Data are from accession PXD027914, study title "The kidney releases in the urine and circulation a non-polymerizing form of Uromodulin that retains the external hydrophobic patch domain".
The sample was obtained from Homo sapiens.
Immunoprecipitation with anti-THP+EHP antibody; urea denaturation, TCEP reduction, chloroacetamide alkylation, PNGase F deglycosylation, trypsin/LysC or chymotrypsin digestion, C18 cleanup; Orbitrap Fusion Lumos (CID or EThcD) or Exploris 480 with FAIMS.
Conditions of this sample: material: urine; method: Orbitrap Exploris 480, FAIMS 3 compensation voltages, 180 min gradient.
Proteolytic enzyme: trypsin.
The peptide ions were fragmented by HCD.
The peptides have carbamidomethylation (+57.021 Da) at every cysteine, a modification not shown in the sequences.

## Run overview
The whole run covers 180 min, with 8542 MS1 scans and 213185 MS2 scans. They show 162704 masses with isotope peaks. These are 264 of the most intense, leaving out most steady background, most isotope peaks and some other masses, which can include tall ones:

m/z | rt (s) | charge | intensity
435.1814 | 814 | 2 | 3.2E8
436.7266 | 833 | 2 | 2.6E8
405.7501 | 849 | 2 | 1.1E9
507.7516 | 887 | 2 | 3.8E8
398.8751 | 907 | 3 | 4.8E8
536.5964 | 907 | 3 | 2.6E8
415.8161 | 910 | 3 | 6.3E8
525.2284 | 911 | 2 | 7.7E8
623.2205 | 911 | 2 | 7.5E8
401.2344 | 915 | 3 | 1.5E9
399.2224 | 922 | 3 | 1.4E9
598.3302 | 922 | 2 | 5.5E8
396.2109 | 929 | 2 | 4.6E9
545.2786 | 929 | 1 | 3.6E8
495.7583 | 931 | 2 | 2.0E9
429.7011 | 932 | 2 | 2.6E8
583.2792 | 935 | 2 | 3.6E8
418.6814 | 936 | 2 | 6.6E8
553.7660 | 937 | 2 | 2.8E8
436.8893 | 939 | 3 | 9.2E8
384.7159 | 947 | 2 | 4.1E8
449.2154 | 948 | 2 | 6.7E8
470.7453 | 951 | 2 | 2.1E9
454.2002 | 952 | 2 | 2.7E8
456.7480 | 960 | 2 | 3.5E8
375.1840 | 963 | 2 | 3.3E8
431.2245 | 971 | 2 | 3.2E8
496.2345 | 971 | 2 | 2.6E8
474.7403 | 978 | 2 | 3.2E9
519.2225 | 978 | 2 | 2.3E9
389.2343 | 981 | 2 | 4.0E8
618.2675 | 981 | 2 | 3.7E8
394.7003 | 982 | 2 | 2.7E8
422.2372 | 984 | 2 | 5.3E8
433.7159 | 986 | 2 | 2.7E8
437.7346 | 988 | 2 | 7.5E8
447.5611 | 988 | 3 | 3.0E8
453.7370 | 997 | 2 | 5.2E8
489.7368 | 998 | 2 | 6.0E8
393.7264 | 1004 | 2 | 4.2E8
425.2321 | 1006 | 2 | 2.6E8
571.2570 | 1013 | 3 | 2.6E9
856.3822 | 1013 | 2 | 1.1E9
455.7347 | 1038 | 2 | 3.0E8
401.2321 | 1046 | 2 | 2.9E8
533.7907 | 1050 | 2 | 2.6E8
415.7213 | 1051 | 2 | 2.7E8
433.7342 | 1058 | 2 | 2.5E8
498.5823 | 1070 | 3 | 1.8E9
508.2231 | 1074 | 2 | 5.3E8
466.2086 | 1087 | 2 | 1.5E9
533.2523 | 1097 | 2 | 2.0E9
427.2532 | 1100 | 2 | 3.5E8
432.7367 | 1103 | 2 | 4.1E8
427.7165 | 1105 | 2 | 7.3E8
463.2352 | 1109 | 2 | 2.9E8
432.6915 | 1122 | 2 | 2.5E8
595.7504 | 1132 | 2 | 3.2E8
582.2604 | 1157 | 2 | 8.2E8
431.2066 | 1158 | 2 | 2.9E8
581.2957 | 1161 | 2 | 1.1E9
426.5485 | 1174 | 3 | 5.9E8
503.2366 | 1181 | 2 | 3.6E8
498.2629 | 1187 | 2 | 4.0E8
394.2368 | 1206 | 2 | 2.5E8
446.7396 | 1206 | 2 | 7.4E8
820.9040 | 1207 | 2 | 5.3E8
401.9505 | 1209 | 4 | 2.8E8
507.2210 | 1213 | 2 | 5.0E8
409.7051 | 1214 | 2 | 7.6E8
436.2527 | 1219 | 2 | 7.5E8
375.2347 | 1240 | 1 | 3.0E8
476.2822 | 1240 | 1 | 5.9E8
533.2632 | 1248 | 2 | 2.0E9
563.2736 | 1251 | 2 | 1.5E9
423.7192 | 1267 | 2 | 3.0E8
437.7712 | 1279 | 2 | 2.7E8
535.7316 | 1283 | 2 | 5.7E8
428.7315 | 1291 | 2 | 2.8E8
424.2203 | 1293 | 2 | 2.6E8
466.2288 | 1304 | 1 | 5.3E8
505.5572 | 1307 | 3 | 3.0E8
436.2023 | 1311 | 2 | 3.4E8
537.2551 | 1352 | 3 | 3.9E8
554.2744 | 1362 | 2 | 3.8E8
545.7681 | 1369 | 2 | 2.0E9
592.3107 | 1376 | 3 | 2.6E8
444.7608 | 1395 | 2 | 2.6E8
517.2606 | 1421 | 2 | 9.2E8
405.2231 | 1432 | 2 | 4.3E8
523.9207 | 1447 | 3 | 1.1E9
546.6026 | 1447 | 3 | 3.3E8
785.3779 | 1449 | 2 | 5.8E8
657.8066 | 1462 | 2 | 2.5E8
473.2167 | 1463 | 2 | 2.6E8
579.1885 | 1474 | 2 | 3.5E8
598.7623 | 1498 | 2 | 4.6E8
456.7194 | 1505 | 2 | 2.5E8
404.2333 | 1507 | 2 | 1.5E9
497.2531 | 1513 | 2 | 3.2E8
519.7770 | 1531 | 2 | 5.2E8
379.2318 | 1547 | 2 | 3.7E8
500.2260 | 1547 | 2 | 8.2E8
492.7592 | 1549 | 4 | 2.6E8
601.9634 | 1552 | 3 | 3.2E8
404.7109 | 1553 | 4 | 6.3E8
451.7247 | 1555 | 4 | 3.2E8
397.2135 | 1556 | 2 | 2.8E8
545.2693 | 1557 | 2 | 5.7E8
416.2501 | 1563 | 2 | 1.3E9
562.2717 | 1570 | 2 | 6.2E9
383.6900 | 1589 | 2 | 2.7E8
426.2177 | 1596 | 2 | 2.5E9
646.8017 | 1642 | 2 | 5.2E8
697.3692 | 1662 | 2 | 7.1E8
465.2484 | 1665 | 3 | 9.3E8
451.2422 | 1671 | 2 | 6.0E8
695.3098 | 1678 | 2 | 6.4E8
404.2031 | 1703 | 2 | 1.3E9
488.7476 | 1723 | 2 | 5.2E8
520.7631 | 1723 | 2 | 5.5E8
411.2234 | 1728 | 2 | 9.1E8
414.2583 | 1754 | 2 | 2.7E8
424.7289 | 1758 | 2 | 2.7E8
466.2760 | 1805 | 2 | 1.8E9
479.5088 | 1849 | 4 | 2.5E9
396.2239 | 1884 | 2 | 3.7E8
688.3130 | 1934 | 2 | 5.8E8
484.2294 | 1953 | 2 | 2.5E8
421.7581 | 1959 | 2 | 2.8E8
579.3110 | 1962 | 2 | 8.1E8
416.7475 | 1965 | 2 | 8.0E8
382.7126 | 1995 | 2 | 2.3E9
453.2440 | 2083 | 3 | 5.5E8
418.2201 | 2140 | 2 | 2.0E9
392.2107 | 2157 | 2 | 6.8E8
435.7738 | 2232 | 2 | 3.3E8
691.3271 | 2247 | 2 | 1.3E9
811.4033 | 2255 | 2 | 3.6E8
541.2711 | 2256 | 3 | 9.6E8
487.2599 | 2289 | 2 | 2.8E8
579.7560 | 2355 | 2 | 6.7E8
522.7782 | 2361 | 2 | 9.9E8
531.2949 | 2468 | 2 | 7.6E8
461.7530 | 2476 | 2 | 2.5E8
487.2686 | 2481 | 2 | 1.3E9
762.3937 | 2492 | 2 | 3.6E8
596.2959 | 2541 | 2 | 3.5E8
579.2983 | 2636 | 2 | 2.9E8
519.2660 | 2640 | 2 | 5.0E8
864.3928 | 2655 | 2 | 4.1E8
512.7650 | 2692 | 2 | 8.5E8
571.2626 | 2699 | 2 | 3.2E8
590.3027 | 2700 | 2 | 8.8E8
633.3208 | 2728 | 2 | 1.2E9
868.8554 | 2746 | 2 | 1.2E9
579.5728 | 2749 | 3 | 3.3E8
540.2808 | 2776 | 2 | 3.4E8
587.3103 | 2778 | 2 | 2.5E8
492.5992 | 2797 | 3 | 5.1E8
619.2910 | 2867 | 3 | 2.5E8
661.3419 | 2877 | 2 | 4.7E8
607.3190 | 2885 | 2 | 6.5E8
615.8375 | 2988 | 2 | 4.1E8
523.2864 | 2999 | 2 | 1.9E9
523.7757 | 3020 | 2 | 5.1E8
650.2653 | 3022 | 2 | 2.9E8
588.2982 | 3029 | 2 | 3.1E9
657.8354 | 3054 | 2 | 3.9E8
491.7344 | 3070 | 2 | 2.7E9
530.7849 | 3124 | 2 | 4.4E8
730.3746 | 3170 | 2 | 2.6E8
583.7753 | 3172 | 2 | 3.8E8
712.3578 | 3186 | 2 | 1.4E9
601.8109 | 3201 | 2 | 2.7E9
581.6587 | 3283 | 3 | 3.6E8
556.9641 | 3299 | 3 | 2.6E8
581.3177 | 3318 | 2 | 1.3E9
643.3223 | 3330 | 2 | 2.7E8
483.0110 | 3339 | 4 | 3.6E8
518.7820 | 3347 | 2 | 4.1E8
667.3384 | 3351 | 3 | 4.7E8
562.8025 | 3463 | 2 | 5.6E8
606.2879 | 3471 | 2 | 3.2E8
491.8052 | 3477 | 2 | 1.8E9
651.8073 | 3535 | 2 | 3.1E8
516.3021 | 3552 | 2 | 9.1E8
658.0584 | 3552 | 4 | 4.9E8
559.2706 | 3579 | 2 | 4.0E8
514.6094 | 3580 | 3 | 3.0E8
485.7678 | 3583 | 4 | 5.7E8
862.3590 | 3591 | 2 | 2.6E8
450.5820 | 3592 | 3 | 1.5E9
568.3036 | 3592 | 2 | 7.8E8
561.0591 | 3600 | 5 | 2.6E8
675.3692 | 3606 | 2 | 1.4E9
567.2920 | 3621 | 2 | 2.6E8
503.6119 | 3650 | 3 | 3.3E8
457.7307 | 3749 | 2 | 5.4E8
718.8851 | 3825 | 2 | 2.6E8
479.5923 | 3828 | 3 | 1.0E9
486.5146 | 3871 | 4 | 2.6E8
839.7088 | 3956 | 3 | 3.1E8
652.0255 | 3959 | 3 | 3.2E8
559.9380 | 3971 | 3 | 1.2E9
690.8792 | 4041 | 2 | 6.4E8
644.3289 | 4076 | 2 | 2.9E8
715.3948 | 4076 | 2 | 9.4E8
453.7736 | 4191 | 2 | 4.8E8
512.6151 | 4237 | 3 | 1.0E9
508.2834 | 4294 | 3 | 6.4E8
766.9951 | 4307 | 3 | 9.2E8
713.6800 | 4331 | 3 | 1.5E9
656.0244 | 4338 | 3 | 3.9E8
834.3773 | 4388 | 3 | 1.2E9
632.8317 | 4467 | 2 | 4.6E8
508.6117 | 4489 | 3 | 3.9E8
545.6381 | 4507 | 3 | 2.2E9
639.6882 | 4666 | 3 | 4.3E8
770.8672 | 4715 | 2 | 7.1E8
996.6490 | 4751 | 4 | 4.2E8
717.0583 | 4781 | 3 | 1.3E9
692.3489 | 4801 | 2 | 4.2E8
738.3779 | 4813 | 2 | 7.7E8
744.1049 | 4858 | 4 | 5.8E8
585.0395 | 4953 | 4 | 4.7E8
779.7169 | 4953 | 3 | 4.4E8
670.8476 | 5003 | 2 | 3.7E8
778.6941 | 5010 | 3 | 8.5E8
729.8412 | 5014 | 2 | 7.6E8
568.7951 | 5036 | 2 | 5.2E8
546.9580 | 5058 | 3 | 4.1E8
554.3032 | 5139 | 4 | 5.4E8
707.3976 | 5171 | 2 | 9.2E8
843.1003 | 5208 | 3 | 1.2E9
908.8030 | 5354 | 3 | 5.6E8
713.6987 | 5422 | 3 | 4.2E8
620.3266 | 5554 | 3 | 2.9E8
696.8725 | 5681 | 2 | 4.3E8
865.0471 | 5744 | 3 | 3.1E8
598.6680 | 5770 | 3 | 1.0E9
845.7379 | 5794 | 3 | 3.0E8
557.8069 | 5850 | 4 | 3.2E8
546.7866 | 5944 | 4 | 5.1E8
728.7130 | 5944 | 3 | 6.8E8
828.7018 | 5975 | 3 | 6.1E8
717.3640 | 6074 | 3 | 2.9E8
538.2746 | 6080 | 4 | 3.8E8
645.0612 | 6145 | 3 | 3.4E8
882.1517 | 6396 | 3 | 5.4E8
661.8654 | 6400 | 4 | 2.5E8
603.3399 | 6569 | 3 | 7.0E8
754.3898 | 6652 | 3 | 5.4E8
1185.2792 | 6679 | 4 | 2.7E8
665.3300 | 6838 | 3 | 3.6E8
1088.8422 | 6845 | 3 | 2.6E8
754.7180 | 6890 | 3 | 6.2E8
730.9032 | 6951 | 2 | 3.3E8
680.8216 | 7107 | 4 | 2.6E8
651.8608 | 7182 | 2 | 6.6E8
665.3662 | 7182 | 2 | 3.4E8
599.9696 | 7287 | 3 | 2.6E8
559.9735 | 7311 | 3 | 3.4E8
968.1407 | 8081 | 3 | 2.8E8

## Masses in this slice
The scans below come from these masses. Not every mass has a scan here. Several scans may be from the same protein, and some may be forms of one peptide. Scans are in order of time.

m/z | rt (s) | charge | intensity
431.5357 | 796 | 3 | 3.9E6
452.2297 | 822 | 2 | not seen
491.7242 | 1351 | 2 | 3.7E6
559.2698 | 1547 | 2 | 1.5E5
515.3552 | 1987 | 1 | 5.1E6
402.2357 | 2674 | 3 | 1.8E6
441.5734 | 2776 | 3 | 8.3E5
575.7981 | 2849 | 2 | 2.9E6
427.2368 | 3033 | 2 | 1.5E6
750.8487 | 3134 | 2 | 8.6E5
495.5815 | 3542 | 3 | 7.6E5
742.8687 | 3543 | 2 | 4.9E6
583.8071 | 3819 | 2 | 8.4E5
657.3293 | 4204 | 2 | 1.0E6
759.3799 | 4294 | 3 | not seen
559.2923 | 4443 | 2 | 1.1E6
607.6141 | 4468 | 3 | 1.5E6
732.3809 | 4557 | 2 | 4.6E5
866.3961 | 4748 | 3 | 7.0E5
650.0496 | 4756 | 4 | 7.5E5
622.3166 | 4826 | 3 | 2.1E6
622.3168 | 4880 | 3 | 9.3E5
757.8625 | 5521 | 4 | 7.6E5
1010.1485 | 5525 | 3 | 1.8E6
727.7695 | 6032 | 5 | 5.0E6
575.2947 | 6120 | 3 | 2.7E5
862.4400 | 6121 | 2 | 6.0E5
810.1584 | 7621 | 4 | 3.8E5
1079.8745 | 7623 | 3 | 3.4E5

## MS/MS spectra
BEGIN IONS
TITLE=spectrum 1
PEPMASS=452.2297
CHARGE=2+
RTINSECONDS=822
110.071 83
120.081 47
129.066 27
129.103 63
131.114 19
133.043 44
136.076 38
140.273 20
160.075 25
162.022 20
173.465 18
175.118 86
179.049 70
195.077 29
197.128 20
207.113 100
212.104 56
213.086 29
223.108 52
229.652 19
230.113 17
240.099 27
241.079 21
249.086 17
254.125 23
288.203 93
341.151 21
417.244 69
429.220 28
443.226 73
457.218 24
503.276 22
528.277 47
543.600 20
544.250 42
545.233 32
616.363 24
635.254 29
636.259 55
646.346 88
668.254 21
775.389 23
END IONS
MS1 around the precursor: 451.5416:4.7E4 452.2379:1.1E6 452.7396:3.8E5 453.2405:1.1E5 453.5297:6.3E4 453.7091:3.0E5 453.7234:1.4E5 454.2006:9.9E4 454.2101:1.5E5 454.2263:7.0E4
Likeliest peptide: QETQEIR (confidence 99%)
Annotated peaks:
| m/z | ion |
|---|---|
| 175.118 | y1 |
| 288.203 | y2 |
| 417.244 | y3 |
| 646.346 | y5 |
| 775.389 | y6 |
| 528.277 | y4-NH3 |
| 240.099 | b2-H2O |
| 241.079 | b2-NH3 |
| 230.113 | a2 |
| 443.226 | precursor-H2O^2+ |

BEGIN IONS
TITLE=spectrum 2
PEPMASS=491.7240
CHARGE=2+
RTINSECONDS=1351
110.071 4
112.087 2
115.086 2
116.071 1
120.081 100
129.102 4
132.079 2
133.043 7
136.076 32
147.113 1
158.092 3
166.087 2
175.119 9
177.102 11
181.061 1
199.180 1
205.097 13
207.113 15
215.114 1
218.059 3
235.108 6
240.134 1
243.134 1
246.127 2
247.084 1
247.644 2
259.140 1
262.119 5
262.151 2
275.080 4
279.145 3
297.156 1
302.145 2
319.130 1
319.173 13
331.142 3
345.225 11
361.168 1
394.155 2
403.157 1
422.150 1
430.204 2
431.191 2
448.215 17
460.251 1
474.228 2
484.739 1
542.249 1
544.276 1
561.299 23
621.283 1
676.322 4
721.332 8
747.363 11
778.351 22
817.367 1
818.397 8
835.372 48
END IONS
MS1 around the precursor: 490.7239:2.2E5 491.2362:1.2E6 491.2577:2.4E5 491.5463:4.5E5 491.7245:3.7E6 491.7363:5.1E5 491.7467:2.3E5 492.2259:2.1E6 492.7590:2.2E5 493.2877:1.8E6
Likeliest peptide: FGGCLEGSR (confidence 99%)
Annotated peaks:
| m/z | ion |
|---|---|
| 175.119 | y1 |
| 262.151 | y2 |
| 319.173 | y3 |
| 448.215 | y4 |
| 561.299 | y5 |
| 721.332 | y6 |
| 361.168 | y6^2+ |
| 778.351 | y7 |
| 835.372 | y8 |
| 205.097 | b2 |
| 262.119 | b3 |
| 422.150 | b4 |
| 158.092 | y1-NH3 |
| 302.145 | y3-NH3 |
| 430.204 | y4-H2O |
| 431.191 | y4-NH3 |
| 544.276 | y5-NH3 |
| 817.367 | y8-H2O |
| 177.102 | a2 |
| 394.155 | a4 |
| 218.059 | internal-GC |
| 243.134 | internal-LE |
| 275.080 | internal-GGC |
| 331.142 | internal-GCL |
| 112.087 | immonium R-NH3 |
| 120.081 | immonium F |
| 133.043 | immonium C(cam) |

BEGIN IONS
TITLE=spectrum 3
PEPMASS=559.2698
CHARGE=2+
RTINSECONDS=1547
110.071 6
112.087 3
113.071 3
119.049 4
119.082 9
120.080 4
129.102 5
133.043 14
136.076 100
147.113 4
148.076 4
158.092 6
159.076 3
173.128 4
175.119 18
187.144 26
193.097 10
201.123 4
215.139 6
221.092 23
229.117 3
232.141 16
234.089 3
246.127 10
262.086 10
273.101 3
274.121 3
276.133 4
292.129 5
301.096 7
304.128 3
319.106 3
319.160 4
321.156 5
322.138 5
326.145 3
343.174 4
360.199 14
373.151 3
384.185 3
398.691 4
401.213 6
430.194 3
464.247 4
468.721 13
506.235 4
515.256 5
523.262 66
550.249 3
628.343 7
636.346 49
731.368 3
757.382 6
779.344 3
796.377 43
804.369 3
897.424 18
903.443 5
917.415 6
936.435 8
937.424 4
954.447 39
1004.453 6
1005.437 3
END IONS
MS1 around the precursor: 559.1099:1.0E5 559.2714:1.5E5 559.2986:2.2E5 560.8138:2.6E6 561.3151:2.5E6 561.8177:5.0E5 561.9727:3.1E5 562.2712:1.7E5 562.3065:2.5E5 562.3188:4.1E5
Likeliest peptide: LSCELNPER (confidence 95%)
Annotated peaks:
| m/z | ion |
|---|---|
| 175.119 | y1 |
| 401.213 | y3 |
| 515.256 | y4 |
| 628.343 | y5 |
| 757.382 | y6 |
| 917.415 | y7 |
| 1004.453 | y8 |
| 201.123 | b2 |
| 158.092 | y1-NH3 |
| 384.185 | y3-NH3 |
| 173.128 | a2 |
| 112.087 | immonium R-NH3 |
| 133.043 | immonium C(cam) |

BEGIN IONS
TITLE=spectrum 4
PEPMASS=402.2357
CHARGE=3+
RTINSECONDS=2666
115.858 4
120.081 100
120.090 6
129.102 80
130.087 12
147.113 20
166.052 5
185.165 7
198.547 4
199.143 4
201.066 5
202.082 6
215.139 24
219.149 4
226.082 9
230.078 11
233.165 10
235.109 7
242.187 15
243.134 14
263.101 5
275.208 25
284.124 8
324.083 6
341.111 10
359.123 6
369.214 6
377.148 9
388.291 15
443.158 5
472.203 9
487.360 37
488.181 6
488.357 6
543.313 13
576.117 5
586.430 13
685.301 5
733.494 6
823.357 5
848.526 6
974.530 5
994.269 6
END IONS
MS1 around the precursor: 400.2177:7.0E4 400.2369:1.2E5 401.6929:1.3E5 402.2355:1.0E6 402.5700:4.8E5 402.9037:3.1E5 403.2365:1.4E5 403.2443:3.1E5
Likeliest peptide: LENDFVVLKK (confidence 99%)
Annotated peaks:
| m/z | ion |
|---|---|
| 147.113 | y1 |
| 275.208 | y2 |
| 388.291 | y3 |
| 487.360 | y4 |
| 586.430 | y5 |
| 733.494 | y6 |
| 848.526 | y7 |
| 243.134 | b2 |
| 472.203 | b4 |
| 129.102 | y1-H2O |
| 130.087 | y1-NH3 |
| 215.139 | a2 |
| 199.143 | internal-VV |
| 202.082 | internal-ND-CO |
| 230.078 | internal-ND |
| 235.109 | internal-DF-CO |
| 242.187 | internal-LK |
| 263.101 | internal-DF |
| 377.148 | internal-NDF |
| 120.081 | immonium F |

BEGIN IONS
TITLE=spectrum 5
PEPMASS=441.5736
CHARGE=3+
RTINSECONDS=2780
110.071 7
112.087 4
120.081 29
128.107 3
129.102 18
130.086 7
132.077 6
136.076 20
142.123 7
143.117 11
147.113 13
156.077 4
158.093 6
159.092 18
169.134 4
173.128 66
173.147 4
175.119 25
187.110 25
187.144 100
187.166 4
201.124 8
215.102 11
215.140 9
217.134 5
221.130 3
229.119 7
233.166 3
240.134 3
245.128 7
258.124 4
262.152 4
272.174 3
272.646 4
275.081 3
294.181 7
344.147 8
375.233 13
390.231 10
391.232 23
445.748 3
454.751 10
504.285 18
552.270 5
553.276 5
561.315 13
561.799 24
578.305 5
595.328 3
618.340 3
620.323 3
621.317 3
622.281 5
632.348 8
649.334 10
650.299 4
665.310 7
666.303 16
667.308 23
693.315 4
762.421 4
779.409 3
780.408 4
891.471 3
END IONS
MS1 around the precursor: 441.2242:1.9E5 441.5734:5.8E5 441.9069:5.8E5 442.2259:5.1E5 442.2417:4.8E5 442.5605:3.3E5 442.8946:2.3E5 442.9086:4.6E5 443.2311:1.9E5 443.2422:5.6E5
Likeliest peptide: SLDVEIATYRR (confidence 99%)
Annotated peaks:
| m/z | ion |
|---|---|
| 175.119 | y1 |
| 595.328 | y4 |
| 390.231 | y6^2+ |
| 454.751 | y7^2+ |
| 504.285 | y8^2+ |
| 561.799 | y9^2+ |
| 618.340 | y10^2+ |
| 201.124 | b2 |
| 158.093 | y1-NH3 |
| 578.305 | y4-NH3 |
| 762.421 | y6-NH3 |
| 891.471 | y7-NH3 |
| 445.748 | y7-H2O^2+ |
| 173.128 | a2 |
| 344.147 | internal-DVE |
| 112.087 | immonium R-NH3 |
| 136.076 | immonium Y |

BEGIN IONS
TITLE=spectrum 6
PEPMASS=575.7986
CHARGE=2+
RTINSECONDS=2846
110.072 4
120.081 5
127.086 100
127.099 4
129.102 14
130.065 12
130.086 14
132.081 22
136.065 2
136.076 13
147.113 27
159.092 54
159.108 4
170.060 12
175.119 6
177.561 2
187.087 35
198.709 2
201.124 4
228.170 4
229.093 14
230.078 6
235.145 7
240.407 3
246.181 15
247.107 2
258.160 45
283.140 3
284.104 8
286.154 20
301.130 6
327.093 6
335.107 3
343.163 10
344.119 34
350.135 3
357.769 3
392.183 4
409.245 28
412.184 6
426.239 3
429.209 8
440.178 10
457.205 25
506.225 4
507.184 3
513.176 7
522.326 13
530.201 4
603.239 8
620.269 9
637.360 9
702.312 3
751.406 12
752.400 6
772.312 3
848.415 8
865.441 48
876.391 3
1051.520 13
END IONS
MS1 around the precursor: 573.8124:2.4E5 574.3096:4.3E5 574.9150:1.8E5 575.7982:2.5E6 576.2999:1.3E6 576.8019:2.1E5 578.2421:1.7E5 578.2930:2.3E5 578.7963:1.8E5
Likeliest peptide: VWNNDIYVK (confidence 99%)
Annotated peaks:
| m/z | ion |
|---|---|
| 147.113 | y1 |
| 246.181 | y2 |
| 409.245 | y3 |
| 522.326 | y4 |
| 637.360 | y5 |
| 865.441 | y7 |
| 1051.520 | y8 |
| 286.154 | b2 |
| 129.102 | y1-H2O |
| 130.086 | y1-NH3 |
| 228.170 | y2-H2O |
| 848.415 | y7-NH3 |
| 258.160 | a2 |
| 229.093 | internal-NN |
| 230.078 | internal-ND |
| 301.130 | internal-WN |
| 343.163 | internal-NDI |
| 344.119 | internal-NND |
| 392.183 | internal-DIY |
| 457.205 | internal-NNDI |
| 506.225 | internal-NDIY |
| 530.201 | internal-WNND |
| 136.076 | immonium Y |
| 159.092 | immonium W |

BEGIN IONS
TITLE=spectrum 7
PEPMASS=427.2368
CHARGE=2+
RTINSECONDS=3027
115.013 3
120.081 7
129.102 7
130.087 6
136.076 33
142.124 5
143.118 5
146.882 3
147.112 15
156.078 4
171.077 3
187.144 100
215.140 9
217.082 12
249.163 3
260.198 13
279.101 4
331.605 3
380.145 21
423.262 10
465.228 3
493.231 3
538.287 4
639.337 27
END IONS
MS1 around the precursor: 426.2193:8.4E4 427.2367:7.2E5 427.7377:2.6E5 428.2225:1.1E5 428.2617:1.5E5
Likeliest peptide: TLTDYLK (confidence 99%)
Annotated peaks:
| m/z | ion |
|---|---|
| 147.112 | y1 |
| 260.198 | y2 |
| 423.262 | y3 |
| 538.287 | y4 |
| 639.337 | y5 |
| 215.140 | b2 |
| 129.102 | y1-H2O |
| 130.087 | y1-NH3 |
| 187.144 | a2 |
| 217.082 | internal-TD |
| 279.101 | internal-DY |
| 380.145 | internal-TDY |
| 493.231 | internal-LTDY |
| 136.076 | immonium Y |

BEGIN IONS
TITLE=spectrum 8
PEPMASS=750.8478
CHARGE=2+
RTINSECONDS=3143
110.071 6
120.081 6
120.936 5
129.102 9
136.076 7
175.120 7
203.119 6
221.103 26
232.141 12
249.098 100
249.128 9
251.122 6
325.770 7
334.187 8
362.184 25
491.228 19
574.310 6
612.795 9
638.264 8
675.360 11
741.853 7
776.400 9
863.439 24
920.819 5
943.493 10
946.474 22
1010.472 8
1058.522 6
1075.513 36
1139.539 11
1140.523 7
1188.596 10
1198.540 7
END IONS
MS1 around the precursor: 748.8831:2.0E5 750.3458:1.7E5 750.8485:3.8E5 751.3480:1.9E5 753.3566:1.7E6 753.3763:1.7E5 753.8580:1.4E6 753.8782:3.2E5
Likeliest peptide: (pyro)-QHIEM(ox)STTGWVGR (confidence 99%)
Annotated peaks:
| m/z | ion |
|---|---|
| 175.120 | y1 |
| 232.141 | y2 |
| 574.310 | y5 |
| 675.360 | y6 |
| 776.400 | y7 |
| 863.439 | y8 |
| 1010.472 | y9 |
| 249.098 | b2 |
| 362.184 | b3 |
| 491.228 | b4 |
| 638.264 | b5 |
| 946.474 | y9-CH4SO |
| 1075.513 | y10-CH4SO |
| 1188.596 | y11-CH4SO |
| 221.103 | a2 |
| 334.187 | a3 |
| 741.853 | precursor-H2O^2+ |
| 110.071 | immonium H |

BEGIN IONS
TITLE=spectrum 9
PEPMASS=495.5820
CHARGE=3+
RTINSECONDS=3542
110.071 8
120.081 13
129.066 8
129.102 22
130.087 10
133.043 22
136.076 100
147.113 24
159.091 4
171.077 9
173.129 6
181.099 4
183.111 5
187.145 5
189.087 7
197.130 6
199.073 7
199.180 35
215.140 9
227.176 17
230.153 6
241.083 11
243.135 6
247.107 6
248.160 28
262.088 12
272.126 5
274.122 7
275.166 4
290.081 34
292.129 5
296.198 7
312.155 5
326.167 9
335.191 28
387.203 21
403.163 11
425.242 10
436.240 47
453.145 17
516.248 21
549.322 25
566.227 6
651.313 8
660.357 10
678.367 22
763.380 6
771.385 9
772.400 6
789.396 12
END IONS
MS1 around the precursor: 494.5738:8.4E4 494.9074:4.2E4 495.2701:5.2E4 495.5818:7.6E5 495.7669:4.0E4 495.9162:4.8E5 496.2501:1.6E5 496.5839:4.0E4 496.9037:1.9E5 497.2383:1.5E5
Likeliest peptide: LLCEYQELTSTK (confidence 99%)
Annotated peaks:
| m/z | ion |
|---|---|
| 147.113 | y1 |
| 248.160 | y2 |
| 335.191 | y3 |
| 436.240 | y4 |
| 549.322 | y5 |
| 275.166 | y5^2+ |
| 678.367 | y6 |
| 227.176 | b2 |
| 387.203 | b3 |
| 516.248 | b4 |
| 129.102 | y1-H2O |
| 130.087 | y1-NH3 |
| 230.153 | y2-H2O |
| 660.357 | y6-H2O |
| 789.396 | y7-NH3 |
| 199.180 | a2 |
| 171.077 | internal-TS-H2O |
| 187.145 | internal-LT-CO |
| 189.087 | internal-TS |
| 197.130 | internal-LT-H2O |
| 215.140 | internal-LT |
| 243.135 | internal-EL |
| 262.088 | internal-CE-CO |
| 274.122 | internal-LC |
| 290.081 | internal-CE |
| 292.129 | internal-YQ |
| 403.163 | internal-LCE |
| 453.145 | internal-CEY |
| 566.227 | internal-LCEY |
| 133.043 | immonium C(cam) |
| 136.076 | immonium Y |

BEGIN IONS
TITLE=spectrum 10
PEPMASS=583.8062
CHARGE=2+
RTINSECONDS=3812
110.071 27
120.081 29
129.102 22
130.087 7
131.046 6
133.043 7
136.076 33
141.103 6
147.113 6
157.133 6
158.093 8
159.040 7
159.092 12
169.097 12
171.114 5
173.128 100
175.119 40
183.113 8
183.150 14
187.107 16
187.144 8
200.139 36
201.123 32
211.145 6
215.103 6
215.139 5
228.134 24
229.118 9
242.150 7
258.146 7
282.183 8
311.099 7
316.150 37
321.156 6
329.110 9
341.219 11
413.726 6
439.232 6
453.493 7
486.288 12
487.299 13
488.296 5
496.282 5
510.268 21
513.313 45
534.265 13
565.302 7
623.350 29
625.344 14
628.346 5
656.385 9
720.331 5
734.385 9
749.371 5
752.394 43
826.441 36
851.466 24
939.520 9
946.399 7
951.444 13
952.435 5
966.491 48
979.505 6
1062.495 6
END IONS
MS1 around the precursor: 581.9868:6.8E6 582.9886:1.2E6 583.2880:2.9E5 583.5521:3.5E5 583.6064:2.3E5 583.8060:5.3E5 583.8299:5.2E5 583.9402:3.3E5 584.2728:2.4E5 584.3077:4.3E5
Compared with scan 5, the neutral mass is about 156.10 Da lighter. The peaks in common include scan 5's b2 and y1. Moved by the same mass: that scan's y4 to 439.232 (y3 here).
Likeliest peptide: SLDVEIATYR (confidence 99%)
Annotated peaks:
| m/z | ion |
|---|---|
| 175.119 | y1 |
| 439.232 | y3 |
| 510.268 | y4 |
| 623.350 | y5 |
| 752.394 | y6 |
| 851.466 | y7 |
| 966.491 | y8 |
| 201.123 | b2 |
| 316.150 | b3 |
| 158.093 | y1-NH3 |
| 321.156 | y2-NH3 |
| 734.385 | y6-H2O |
| 183.113 | b2-H2O |
| 173.128 | a2 |
| 187.107 | internal-DV-CO |
| 215.103 | internal-DV |
| 229.118 | internal-LD |
| 136.076 | immonium Y |

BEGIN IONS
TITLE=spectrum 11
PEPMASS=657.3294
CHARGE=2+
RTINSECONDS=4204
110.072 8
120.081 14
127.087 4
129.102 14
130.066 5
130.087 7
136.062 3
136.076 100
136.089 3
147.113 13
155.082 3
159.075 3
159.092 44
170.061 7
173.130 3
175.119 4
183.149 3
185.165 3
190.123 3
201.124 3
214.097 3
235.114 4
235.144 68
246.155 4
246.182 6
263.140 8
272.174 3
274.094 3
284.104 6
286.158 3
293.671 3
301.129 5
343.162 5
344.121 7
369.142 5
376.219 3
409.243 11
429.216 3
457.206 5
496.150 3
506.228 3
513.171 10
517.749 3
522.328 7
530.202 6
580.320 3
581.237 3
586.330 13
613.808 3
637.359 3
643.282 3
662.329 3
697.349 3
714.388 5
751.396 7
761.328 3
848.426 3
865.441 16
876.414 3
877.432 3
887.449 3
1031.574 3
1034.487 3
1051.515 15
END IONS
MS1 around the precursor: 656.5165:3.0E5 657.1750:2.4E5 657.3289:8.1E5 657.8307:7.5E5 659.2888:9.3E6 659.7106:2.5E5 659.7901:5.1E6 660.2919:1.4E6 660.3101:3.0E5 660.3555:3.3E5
Compared with scan 6, this peptide measures about 163.06 Da heavier. Recurring here: that scan's y1, y2, y3, y4, y5, y7 and y8.
Likeliest peptide: YVWNNDIYVK (confidence 99%)
Annotated peaks:
| m/z | ion |
|---|---|
| 147.113 | y1 |
| 246.182 | y2 |
| 409.243 | y3 |
| 522.328 | y4 |
| 637.359 | y5 |
| 751.396 | y6 |
| 865.441 | y7 |
| 1051.515 | y8 |
| 263.140 | b2 |
| 129.102 | y1-H2O |
| 130.087 | y1-NH3 |
| 848.426 | y7-NH3 |
| 1034.487 | y8-NH3 |
| 517.749 | y8-NH3^2+ |
| 235.144 | a2 |
| 301.129 | internal-WN |
| 343.162 | internal-NDI |
| 344.121 | internal-NND |
| 457.206 | internal-NNDI |
| 506.228 | internal-NDIY |
| 530.202 | internal-WNND |
| 136.076 | immonium Y |
| 159.092 | immonium W |

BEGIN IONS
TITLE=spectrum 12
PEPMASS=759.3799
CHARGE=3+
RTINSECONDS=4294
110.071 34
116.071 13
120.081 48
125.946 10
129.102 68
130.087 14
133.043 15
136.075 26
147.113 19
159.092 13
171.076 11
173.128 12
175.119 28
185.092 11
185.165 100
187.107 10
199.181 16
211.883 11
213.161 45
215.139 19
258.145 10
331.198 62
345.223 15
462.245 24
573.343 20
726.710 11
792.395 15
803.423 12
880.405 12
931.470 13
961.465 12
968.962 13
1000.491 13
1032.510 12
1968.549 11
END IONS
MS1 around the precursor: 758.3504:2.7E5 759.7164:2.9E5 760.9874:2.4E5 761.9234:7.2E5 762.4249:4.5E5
Likeliest peptide: VLEDNSALDKM(ox)LQNVQMPSK (confidence 90%)
Annotated peaks:
| m/z | ion |
|---|---|
| 147.113 | y1 |
| 331.198 | y3 |
| 462.245 | y4 |
| 803.423 | y7 |
| 931.470 | y8 |
| 1032.510 | y18^2+ |
| 213.161 | b2 |
| 129.102 | y1-H2O |
| 130.087 | y1-NH3 |
| 1000.491 | y18-CH4SO^2+ |
| 185.165 | a2 |

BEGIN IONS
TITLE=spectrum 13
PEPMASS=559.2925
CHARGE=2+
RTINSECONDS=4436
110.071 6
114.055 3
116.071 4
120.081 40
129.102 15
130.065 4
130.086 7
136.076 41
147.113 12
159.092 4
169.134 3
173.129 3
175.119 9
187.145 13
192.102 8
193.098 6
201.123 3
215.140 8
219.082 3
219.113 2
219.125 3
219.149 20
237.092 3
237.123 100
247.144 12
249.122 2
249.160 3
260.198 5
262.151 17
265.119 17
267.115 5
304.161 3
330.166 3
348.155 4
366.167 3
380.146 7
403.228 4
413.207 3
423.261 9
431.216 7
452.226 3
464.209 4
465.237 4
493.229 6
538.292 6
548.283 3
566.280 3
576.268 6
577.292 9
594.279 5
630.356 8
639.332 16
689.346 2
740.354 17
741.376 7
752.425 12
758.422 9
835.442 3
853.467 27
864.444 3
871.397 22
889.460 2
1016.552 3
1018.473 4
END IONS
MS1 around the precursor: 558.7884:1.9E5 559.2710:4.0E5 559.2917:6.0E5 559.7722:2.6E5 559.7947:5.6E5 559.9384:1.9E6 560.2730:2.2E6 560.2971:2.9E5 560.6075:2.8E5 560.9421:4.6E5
Relative to scan 7, this peptide measures about 264.11 Da heavier. Recurring here: that scan's y1, y2, y3, y4 and y5.
Likeliest peptide: TYTLTDYLK (confidence 99%)
Annotated peaks:
| m/z | ion |
|---|---|
| 147.113 | y1 |
| 260.198 | y2 |
| 423.261 | y3 |
| 538.292 | y4 |
| 639.332 | y5 |
| 752.425 | y6 |
| 853.467 | y7 |
| 265.119 | b2 |
| 366.167 | b3 |
| 129.102 | y1-H2O |
| 130.086 | y1-NH3 |
| 348.155 | b3-H2O |
| 237.123 | a2 |
| 187.145 | internal-TL-CO |
| 215.140 | internal-TL |
| 330.166 | internal-LTD |
| 380.146 | internal-TDY |
| 431.216 | internal-TLTD |
| 493.229 | internal-LTDY |
| 136.076 | immonium Y |

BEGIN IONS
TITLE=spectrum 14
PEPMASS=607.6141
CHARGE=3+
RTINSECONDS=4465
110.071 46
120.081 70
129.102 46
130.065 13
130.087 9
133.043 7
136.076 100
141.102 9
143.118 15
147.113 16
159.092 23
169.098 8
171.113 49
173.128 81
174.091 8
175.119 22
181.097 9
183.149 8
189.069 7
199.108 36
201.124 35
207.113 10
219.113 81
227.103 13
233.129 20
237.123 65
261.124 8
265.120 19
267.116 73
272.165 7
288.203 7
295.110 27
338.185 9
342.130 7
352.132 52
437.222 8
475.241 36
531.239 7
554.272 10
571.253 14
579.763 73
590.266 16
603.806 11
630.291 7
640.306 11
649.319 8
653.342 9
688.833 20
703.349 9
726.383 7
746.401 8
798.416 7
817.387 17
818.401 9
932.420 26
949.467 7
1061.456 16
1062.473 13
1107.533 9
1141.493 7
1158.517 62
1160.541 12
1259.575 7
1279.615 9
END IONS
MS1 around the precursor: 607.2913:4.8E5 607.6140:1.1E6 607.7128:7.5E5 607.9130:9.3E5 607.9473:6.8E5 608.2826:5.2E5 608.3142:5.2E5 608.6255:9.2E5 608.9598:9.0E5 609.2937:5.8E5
Likeliest peptide: YMGLPTPEDNLDHYR (confidence 99%)
Annotated peaks:
| m/z | ion |
|---|---|
| 175.119 | y1 |
| 338.185 | y2 |
| 475.241 | y3 |
| 590.266 | y4 |
| 703.349 | y5 |
| 817.387 | y6 |
| 932.420 | y7 |
| 1061.456 | y8 |
| 531.239 | y8^2+ |
| 1158.517 | y9 |
| 579.763 | y9^2+ |
| 1259.575 | y10 |
| 630.291 | y10^2+ |
| 295.110 | b2 |
| 352.132 | b3 |
| 1141.493 | y9-NH3 |
| 571.253 | y9-NH3^2+ |
| 267.116 | a2 |
| 143.118 | internal-GL-CO |
| 171.113 | internal-GL |
| 181.097 | internal-PT-H2O |
| 189.069 | internal-MG |
| 199.108 | internal-PT |
| 227.103 | internal-PE |
| 342.130 | internal-PED |
| 110.071 | immonium H |
| 136.076 | immonium Y |

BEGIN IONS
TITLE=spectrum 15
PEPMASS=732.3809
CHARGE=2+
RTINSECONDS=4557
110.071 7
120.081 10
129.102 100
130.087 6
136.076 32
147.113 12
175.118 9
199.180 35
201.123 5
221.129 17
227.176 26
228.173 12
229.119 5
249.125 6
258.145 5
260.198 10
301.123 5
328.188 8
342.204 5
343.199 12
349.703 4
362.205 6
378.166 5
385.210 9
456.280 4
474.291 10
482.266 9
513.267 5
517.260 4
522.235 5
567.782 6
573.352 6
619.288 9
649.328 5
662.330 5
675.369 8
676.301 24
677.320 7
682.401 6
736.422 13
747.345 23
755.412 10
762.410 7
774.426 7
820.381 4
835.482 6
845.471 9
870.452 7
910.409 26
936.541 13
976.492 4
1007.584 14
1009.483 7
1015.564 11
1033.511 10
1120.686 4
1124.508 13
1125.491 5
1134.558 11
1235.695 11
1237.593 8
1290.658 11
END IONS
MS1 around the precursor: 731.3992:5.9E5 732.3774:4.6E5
Likeliest peptide: LLLDVYAGPCSQK (confidence 99%)
Annotated peaks:
| m/z | ion |
|---|---|
| 147.113 | y1 |
| 362.205 | y3 |
| 522.235 | y4 |
| 619.288 | y5 |
| 747.345 | y7 |
| 910.409 | y8 |
| 1009.483 | y9 |
| 1124.508 | y10 |
| 1237.593 | y11 |
| 227.176 | b2 |
| 845.471 | b8 |
| 129.102 | y1-H2O |
| 130.087 | y1-NH3 |
| 258.145 | y2-NH3 |
| 199.180 | a2 |
| 328.188 | internal-LDV |
| 342.204 | internal-LLD |
| 378.166 | internal-DVY |
| 136.076 | immonium Y |

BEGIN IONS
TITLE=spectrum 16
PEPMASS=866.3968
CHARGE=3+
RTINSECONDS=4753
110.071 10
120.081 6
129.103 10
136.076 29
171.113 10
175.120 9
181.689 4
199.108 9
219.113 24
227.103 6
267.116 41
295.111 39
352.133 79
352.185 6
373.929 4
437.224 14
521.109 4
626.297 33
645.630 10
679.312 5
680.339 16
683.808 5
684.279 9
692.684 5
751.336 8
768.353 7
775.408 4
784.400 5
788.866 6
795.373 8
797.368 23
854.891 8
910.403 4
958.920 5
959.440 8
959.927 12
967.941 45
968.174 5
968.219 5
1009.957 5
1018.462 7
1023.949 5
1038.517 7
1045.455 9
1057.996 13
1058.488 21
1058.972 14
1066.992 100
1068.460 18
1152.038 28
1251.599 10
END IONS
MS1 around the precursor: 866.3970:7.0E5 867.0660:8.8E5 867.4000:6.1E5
Compared with scan 14, this peptide measures about 776.35 Da heavier. Recurring here: that scan's b2, b3 and y1. Shifted by that mass, divided by the ion's charge: that scan's y3 to 1251.599 (y10 here), y9^2+ to 967.941 (y16^2+ here), y10^2+ to 1018.462 (y17^2+ here).
Likeliest peptide: YMGLPTPEDNLDHYRN(deam)STVMSR (confidence 98%)
Annotated peaks:
| m/z | ion |
|---|---|
| 175.120 | y1 |
| 680.339 | y6 |
| 795.373 | y7 |
| 1251.599 | y10 |
| 626.297 | y10^2+ |
| 683.808 | y11^2+ |
| 797.368 | y13^2+ |
| 854.891 | y14^2+ |
| 967.941 | y16^2+ |
| 1018.462 | y17^2+ |
| 1066.992 | y18^2+ |
| 1152.038 | y20^2+ |
| 295.111 | b2 |
| 352.133 | b3 |
| 959.440 | b16^2+ |
| 788.866 | y13-NH3^2+ |
| 910.403 | y15-H2O^2+ |
| 958.920 | y16-H2O^2+ |
| 1009.957 | y17-NH3^2+ |
| 1057.996 | y18-H2O^2+ |
| 1058.488 | y18-NH3^2+ |
| 267.116 | a2 |
| 171.113 | internal-GL |
| 199.108 | internal-PT |
| 227.103 | internal-PE |
| 684.279 | internal-PEDNLD |
| 110.071 | immonium H |
| 136.076 | immonium Y |

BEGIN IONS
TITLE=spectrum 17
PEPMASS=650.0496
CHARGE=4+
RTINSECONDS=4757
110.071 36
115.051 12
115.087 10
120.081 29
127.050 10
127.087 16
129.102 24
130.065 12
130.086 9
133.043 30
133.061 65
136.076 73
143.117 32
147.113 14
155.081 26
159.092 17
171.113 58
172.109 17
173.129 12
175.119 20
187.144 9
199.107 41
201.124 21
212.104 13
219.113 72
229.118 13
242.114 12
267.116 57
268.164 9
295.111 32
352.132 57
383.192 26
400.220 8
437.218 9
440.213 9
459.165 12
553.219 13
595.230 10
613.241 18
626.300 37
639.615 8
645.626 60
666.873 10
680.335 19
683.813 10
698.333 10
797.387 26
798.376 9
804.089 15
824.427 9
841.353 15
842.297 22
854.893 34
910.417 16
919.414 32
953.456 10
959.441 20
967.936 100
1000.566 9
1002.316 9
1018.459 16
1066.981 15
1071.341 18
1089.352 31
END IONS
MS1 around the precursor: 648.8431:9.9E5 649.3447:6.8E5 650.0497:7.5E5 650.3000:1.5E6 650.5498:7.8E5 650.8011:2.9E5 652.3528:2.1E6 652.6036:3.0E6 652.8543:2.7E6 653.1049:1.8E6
The same neutral mass as scan 16, at another charge and at about the same time. Shared peaks include scan 16's y1, y6, y10^2+, y11^2+, y14^2+, y16^2+, y17^2+ and y18^2+.
Likeliest peptide: YMGLPTPEDNLDHYRN(deam)STVMSR (confidence 95%)
Annotated peaks:
| m/z | ion |
|---|---|
| 175.119 | y1 |
| 680.335 | y6 |
| 626.300 | y10^2+ |
| 683.813 | y11^2+ |
| 854.893 | y14^2+ |
| 919.414 | y15^2+ |
| 967.936 | y16^2+ |
| 645.626 | y16^3+ |
| 1018.459 | y17^2+ |
| 1066.981 | y18^2+ |
| 295.111 | b2 |
| 352.132 | b3 |
| 910.417 | y15-H2O^2+ |
| 267.116 | a2 |
| 143.117 | internal-GL-CO |
| 171.113 | internal-GL |
| 173.129 | internal-TV-CO |
| 199.107 | internal-PT |
| 201.124 | internal-TV |
| 229.118 | internal-LD |
| 268.164 | internal-GLP |
| 110.071 | immonium H |
| 136.076 | immonium Y |

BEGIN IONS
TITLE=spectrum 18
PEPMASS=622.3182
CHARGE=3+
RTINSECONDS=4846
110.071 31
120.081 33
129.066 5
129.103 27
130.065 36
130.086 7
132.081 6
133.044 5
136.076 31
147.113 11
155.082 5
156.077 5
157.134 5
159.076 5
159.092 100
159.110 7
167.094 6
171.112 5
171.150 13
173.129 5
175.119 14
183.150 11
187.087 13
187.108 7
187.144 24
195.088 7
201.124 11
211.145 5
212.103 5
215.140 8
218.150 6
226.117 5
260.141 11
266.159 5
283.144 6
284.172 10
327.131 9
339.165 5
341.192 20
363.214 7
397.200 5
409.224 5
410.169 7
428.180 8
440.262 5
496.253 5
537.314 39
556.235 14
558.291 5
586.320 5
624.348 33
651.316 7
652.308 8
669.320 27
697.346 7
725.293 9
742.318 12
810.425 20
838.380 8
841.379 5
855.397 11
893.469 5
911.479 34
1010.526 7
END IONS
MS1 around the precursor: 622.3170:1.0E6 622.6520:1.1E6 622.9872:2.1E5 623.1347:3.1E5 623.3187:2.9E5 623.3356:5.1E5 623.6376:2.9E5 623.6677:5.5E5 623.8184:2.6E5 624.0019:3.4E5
Likeliest peptide: IPNN(deam)TQWVTWSPVGHK (confidence 45%) or IPN(deam)NTQWVTWSPVGHK (confidence 35%) or IPNNTQ(deam)WVTWSPVGHK (confidence 10%)
Annotated peaks (top candidate):
| m/z | ion |
|---|---|
| 147.113 | y1 |
| 284.172 | y2 |
| 341.192 | y3 |
| 440.262 | y4 |
| 537.314 | y5 |
| 624.348 | y6 |
| 810.425 | y7 |
| 911.479 | y8 |
| 211.145 | b2 |
| 669.320 | b6 |
| 855.397 | b7 |
| 129.103 | y1-H2O |
| 130.086 | y1-NH3 |
| 266.159 | y2-H2O |
| 397.200 | y7-NH3^2+ |
| 893.469 | y8-H2O |
| 651.316 | b6-H2O |
| 838.380 | b7-NH3 |
| 183.150 | a2 |
| 167.094 | internal-GH-CO |
| 173.129 | internal-VT-CO |
| 195.088 | internal-GH |
| 201.124 | internal-VT |
| 212.103 | internal-PN |
| 327.131 | internal-PNN(deam) |
| 428.180 | internal-PNN(deam)T |
| 556.235 | internal-PNN(deam)TQ |
| 742.318 | internal-PNN(deam)TQW |
| 110.071 | immonium H |
| 159.092 | immonium W |

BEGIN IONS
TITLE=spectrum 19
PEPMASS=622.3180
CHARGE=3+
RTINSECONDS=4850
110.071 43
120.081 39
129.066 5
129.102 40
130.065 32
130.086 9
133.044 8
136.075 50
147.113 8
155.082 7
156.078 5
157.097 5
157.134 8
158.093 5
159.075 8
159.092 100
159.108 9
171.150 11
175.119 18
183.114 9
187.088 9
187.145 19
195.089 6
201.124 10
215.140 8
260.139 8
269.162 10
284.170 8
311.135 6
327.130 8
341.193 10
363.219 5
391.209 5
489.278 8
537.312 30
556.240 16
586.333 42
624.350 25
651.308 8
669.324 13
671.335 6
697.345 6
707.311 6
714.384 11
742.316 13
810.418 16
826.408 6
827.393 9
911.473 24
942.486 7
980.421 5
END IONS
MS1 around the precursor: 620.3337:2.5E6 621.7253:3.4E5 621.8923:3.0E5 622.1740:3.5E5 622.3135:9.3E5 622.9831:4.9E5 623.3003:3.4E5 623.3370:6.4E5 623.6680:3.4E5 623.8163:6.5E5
Likeliest peptide: IPN(deam)NTQWVTWSPVGHK (confidence 35%) or IPNN(deam)TQWVTWSPVGHK (confidence 35%) or IPNNTQ(deam)WVTWSPVGHK (confidence 15%)
Annotated peaks (top candidate):
| m/z | ion |
|---|---|
| 147.113 | y1 |
| 284.170 | y2 |
| 341.193 | y3 |
| 537.312 | y5 |
| 269.162 | y5^2+ |
| 624.350 | y6 |
| 810.418 | y7 |
| 911.473 | y8 |
| 669.324 | b6 |
| 129.102 | y1-H2O |
| 130.086 | y1-NH3 |
| 651.308 | b6-H2O |
| 327.130 | internal-PN(deam)N |
| 391.209 | internal-PVGH |
| 556.240 | internal-PN(deam)NTQ |
| 742.316 | internal-PN(deam)NTQW |
| 110.071 | immonium H |
| 159.092 | immonium W |

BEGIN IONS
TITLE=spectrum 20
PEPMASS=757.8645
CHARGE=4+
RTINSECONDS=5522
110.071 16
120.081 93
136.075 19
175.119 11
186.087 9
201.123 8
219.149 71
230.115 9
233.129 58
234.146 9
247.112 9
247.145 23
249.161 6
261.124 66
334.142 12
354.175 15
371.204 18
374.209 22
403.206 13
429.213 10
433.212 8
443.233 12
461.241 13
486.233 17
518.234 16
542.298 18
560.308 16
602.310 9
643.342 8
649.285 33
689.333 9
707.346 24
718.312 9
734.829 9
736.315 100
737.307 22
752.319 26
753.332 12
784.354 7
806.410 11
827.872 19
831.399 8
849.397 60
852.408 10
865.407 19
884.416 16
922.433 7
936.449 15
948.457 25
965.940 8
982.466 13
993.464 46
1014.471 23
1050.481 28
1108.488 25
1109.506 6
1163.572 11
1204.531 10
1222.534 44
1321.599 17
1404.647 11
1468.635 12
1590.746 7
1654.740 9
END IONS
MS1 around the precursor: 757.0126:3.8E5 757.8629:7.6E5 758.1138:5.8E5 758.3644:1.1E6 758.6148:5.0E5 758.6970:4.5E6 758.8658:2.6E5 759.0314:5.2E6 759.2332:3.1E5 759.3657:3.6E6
Likeliest peptide: HLNEEELGQLQTQASDTSVVLSMDNNR (confidence 90%)
Annotated peaks:
| m/z | ion |
|---|---|
| 175.119 | y1 |
| 403.206 | y3 |
| 518.234 | y4 |
| 649.285 | y5 |
| 736.315 | y6 |
| 849.397 | y7 |
| 948.457 | y8 |
| 752.319 | b6 |
| 865.407 | b7 |
| 433.212 | b7^2+ |
| 922.433 | b8 |
| 1050.481 | b9 |
| 1163.572 | b10 |
| 831.399 | b15-NH3^2+ |
| 982.466 | b18-H2O^2+ |
| 429.213 | internal-QTQA |
| 110.071 | immonium H |

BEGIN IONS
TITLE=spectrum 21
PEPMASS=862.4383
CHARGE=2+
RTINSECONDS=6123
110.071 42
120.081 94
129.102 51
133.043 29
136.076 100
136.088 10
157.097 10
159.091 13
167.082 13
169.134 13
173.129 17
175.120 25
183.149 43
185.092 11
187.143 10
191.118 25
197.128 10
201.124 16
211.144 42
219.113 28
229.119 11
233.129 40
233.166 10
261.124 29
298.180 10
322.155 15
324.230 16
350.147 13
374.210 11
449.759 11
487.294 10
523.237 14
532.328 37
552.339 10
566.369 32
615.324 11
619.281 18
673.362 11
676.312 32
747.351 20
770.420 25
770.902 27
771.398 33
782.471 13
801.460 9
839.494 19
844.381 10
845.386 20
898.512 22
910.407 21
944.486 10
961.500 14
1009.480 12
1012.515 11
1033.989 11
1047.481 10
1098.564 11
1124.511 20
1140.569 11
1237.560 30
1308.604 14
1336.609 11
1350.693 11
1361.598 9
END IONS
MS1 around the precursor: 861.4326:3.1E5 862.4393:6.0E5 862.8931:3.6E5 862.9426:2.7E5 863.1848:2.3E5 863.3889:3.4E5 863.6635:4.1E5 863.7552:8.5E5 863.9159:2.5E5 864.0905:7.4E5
Against scan 15, this peptide measures about 260.11 Da heavier. Recurring here: scan 15's y5, y7, y8, y9 and y10. Shifted by that mass: that scan's b2 to 487.294 (b4 here).
Likeliest peptide: YPLLLDVYAGPCSQK (confidence 99%)
Annotated peaks:
| m/z | ion |
|---|---|
| 619.281 | y5 |
| 676.312 | y6 |
| 747.351 | y7 |
| 910.407 | y8 |
| 1009.480 | y9 |
| 1124.511 | y10 |
| 1350.693 | y12 |
| 261.124 | b2 |
| 374.210 | b3 |
| 487.294 | b4 |
| 129.102 | y1-H2O |
| 233.129 | a2 |
| 324.230 | internal-PLL |
| 552.339 | internal-PLLLD |
| 133.043 | immonium C(cam) |
| 136.076 | immonium Y |

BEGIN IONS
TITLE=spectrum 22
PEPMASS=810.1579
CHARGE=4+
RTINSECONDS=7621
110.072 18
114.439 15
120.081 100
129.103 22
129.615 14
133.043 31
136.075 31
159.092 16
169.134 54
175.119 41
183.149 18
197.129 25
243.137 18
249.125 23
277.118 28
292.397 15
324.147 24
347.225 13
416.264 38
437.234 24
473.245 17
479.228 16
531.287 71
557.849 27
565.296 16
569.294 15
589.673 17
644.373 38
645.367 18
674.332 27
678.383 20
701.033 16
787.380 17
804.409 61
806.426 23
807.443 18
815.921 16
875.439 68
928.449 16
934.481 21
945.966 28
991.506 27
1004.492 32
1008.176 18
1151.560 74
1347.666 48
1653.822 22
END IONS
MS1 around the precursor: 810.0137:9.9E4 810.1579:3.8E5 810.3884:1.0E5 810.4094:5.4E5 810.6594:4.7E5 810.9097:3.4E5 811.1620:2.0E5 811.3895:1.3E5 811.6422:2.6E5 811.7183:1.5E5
Likeliest peptide: WHLLQQQGLSGSQQGLEPVFEACLDQLR (confidence 99%)
Annotated peaks:
| m/z | ion |
|---|---|
| 175.119 | y1 |
| 416.264 | y3 |
| 531.287 | y4 |
| 644.373 | y5 |
| 804.409 | y6 |
| 875.439 | y7 |
| 1004.492 | y8 |
| 1151.560 | y9 |
| 1347.666 | y11 |
| 674.332 | y11^2+ |
| 324.147 | b2 |
| 437.234 | b3 |
| 678.383 | b5 |
| 806.426 | b6 |
| 934.481 | b7 |
| 991.506 | b8 |
| 945.966 | b17^2+ |
| 787.380 | y6-NH3 |
| 815.921 | b15-H2O^2+ |
| 169.134 | internal-PV-CO |
| 197.129 | internal-PV |
| 249.125 | internal-FE-CO |
| 277.118 | internal-FE |
| 110.072 | immonium H |
| 120.081 | immonium F |
| 133.043 | immonium C(cam) |
| 159.092 | immonium W |

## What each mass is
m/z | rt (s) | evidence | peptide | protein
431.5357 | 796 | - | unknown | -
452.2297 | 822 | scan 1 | QETQEIR | KRT78 (or a close relative), a contaminant
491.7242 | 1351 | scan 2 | FGGCLEGSR | KRT78 (or a close relative), a contaminant
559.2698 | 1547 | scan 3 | LSCELNPER | DPP4
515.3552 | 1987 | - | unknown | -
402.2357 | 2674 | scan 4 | LENDFVVLKK | KRT78 (or a close relative), a contaminant
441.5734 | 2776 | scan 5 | SLDVEIATYRR | KRT78 (or a close relative), a contaminant
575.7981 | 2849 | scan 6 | VWNNDIYVK | DPP4
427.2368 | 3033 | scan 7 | TLTDYLK | DPP4
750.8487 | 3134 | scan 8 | (pyro)-QHIEM(ox)STTGWVGR | DPP4
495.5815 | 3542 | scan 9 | LLCEYQELTSTK | KRT78 (or a close relative), a contaminant
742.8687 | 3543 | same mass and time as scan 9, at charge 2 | LLCEYQELTSTK | KRT78 (or a close relative), a contaminant
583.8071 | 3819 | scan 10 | SLDVEIATYR | KRT78 (or a close relative), a contaminant
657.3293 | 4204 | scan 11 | YVWNNDIYVK | DPP4
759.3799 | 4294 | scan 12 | VLEDNSALDKM(ox)LQNVQMPSK | DPP4
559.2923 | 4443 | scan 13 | TYTLTDYLK | DPP4
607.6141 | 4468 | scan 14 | YMGLPTPEDNLDHYR | DPP4
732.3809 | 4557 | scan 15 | LLLDVYAGPCSQK | DPP4
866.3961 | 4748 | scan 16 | YMGLPTPEDNLDHYRN(deam)STVMSR | DPP4
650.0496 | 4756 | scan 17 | YMGLPTPEDNLDHYRN(deam)STVMSR | DPP4
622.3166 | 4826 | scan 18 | IPNN(deam)TQWVTWSPVGHK (uncertain) | DPP4
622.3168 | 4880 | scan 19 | IPN(deam)NTQWVTWSPVGHK (uncertain) | DPP4
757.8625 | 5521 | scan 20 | HLNEEELGQLQTQASDTSVVLSMDNNR | KRT78 (or a close relative), a contaminant
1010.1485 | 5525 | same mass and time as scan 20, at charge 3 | HLNEEELGQLQTQASDTSVVLSMDNNR | KRT78 (or a close relative), a contaminant
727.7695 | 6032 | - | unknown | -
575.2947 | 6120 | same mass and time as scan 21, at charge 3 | YPLLLDVYAGPCSQK | DPP4
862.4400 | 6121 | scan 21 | YPLLLDVYAGPCSQK | DPP4
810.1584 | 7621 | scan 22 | WHLLQQQGLSGSQQGLEPVFEACLDQLR | KRT78 (or a close relative), a contaminant
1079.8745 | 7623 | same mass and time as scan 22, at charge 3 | WHLLQQQGLSGSQQGLEPVFEACLDQLR | KRT78 (or a close relative), a contaminant

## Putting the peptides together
- Scans 1, 2, 4, 5, 9, 10, 20 and 22: 8 peptides of Keratin, type II cytoskeletal 78 (KRT78, Q8N1N4), a common contaminant. These scans cover residues 44-52, 110-116, 143-170, 211-220, 248-274, 392-403 and 405-415 of its 520 residues. 1 of the peptides could also come from a close relative.
- Scans 3, 6, 7, 8, 11, 12, 13, 14, 15, 16, 17, 18, 19 and 21: 12 peptides of Dipeptidyl peptidase 4 (DPP4, P27487). These scans cover residues 42-50, 148-163, 166-175, 344-356, 445-453, 493-512, 540-554 and 670-691 of its 766 residues.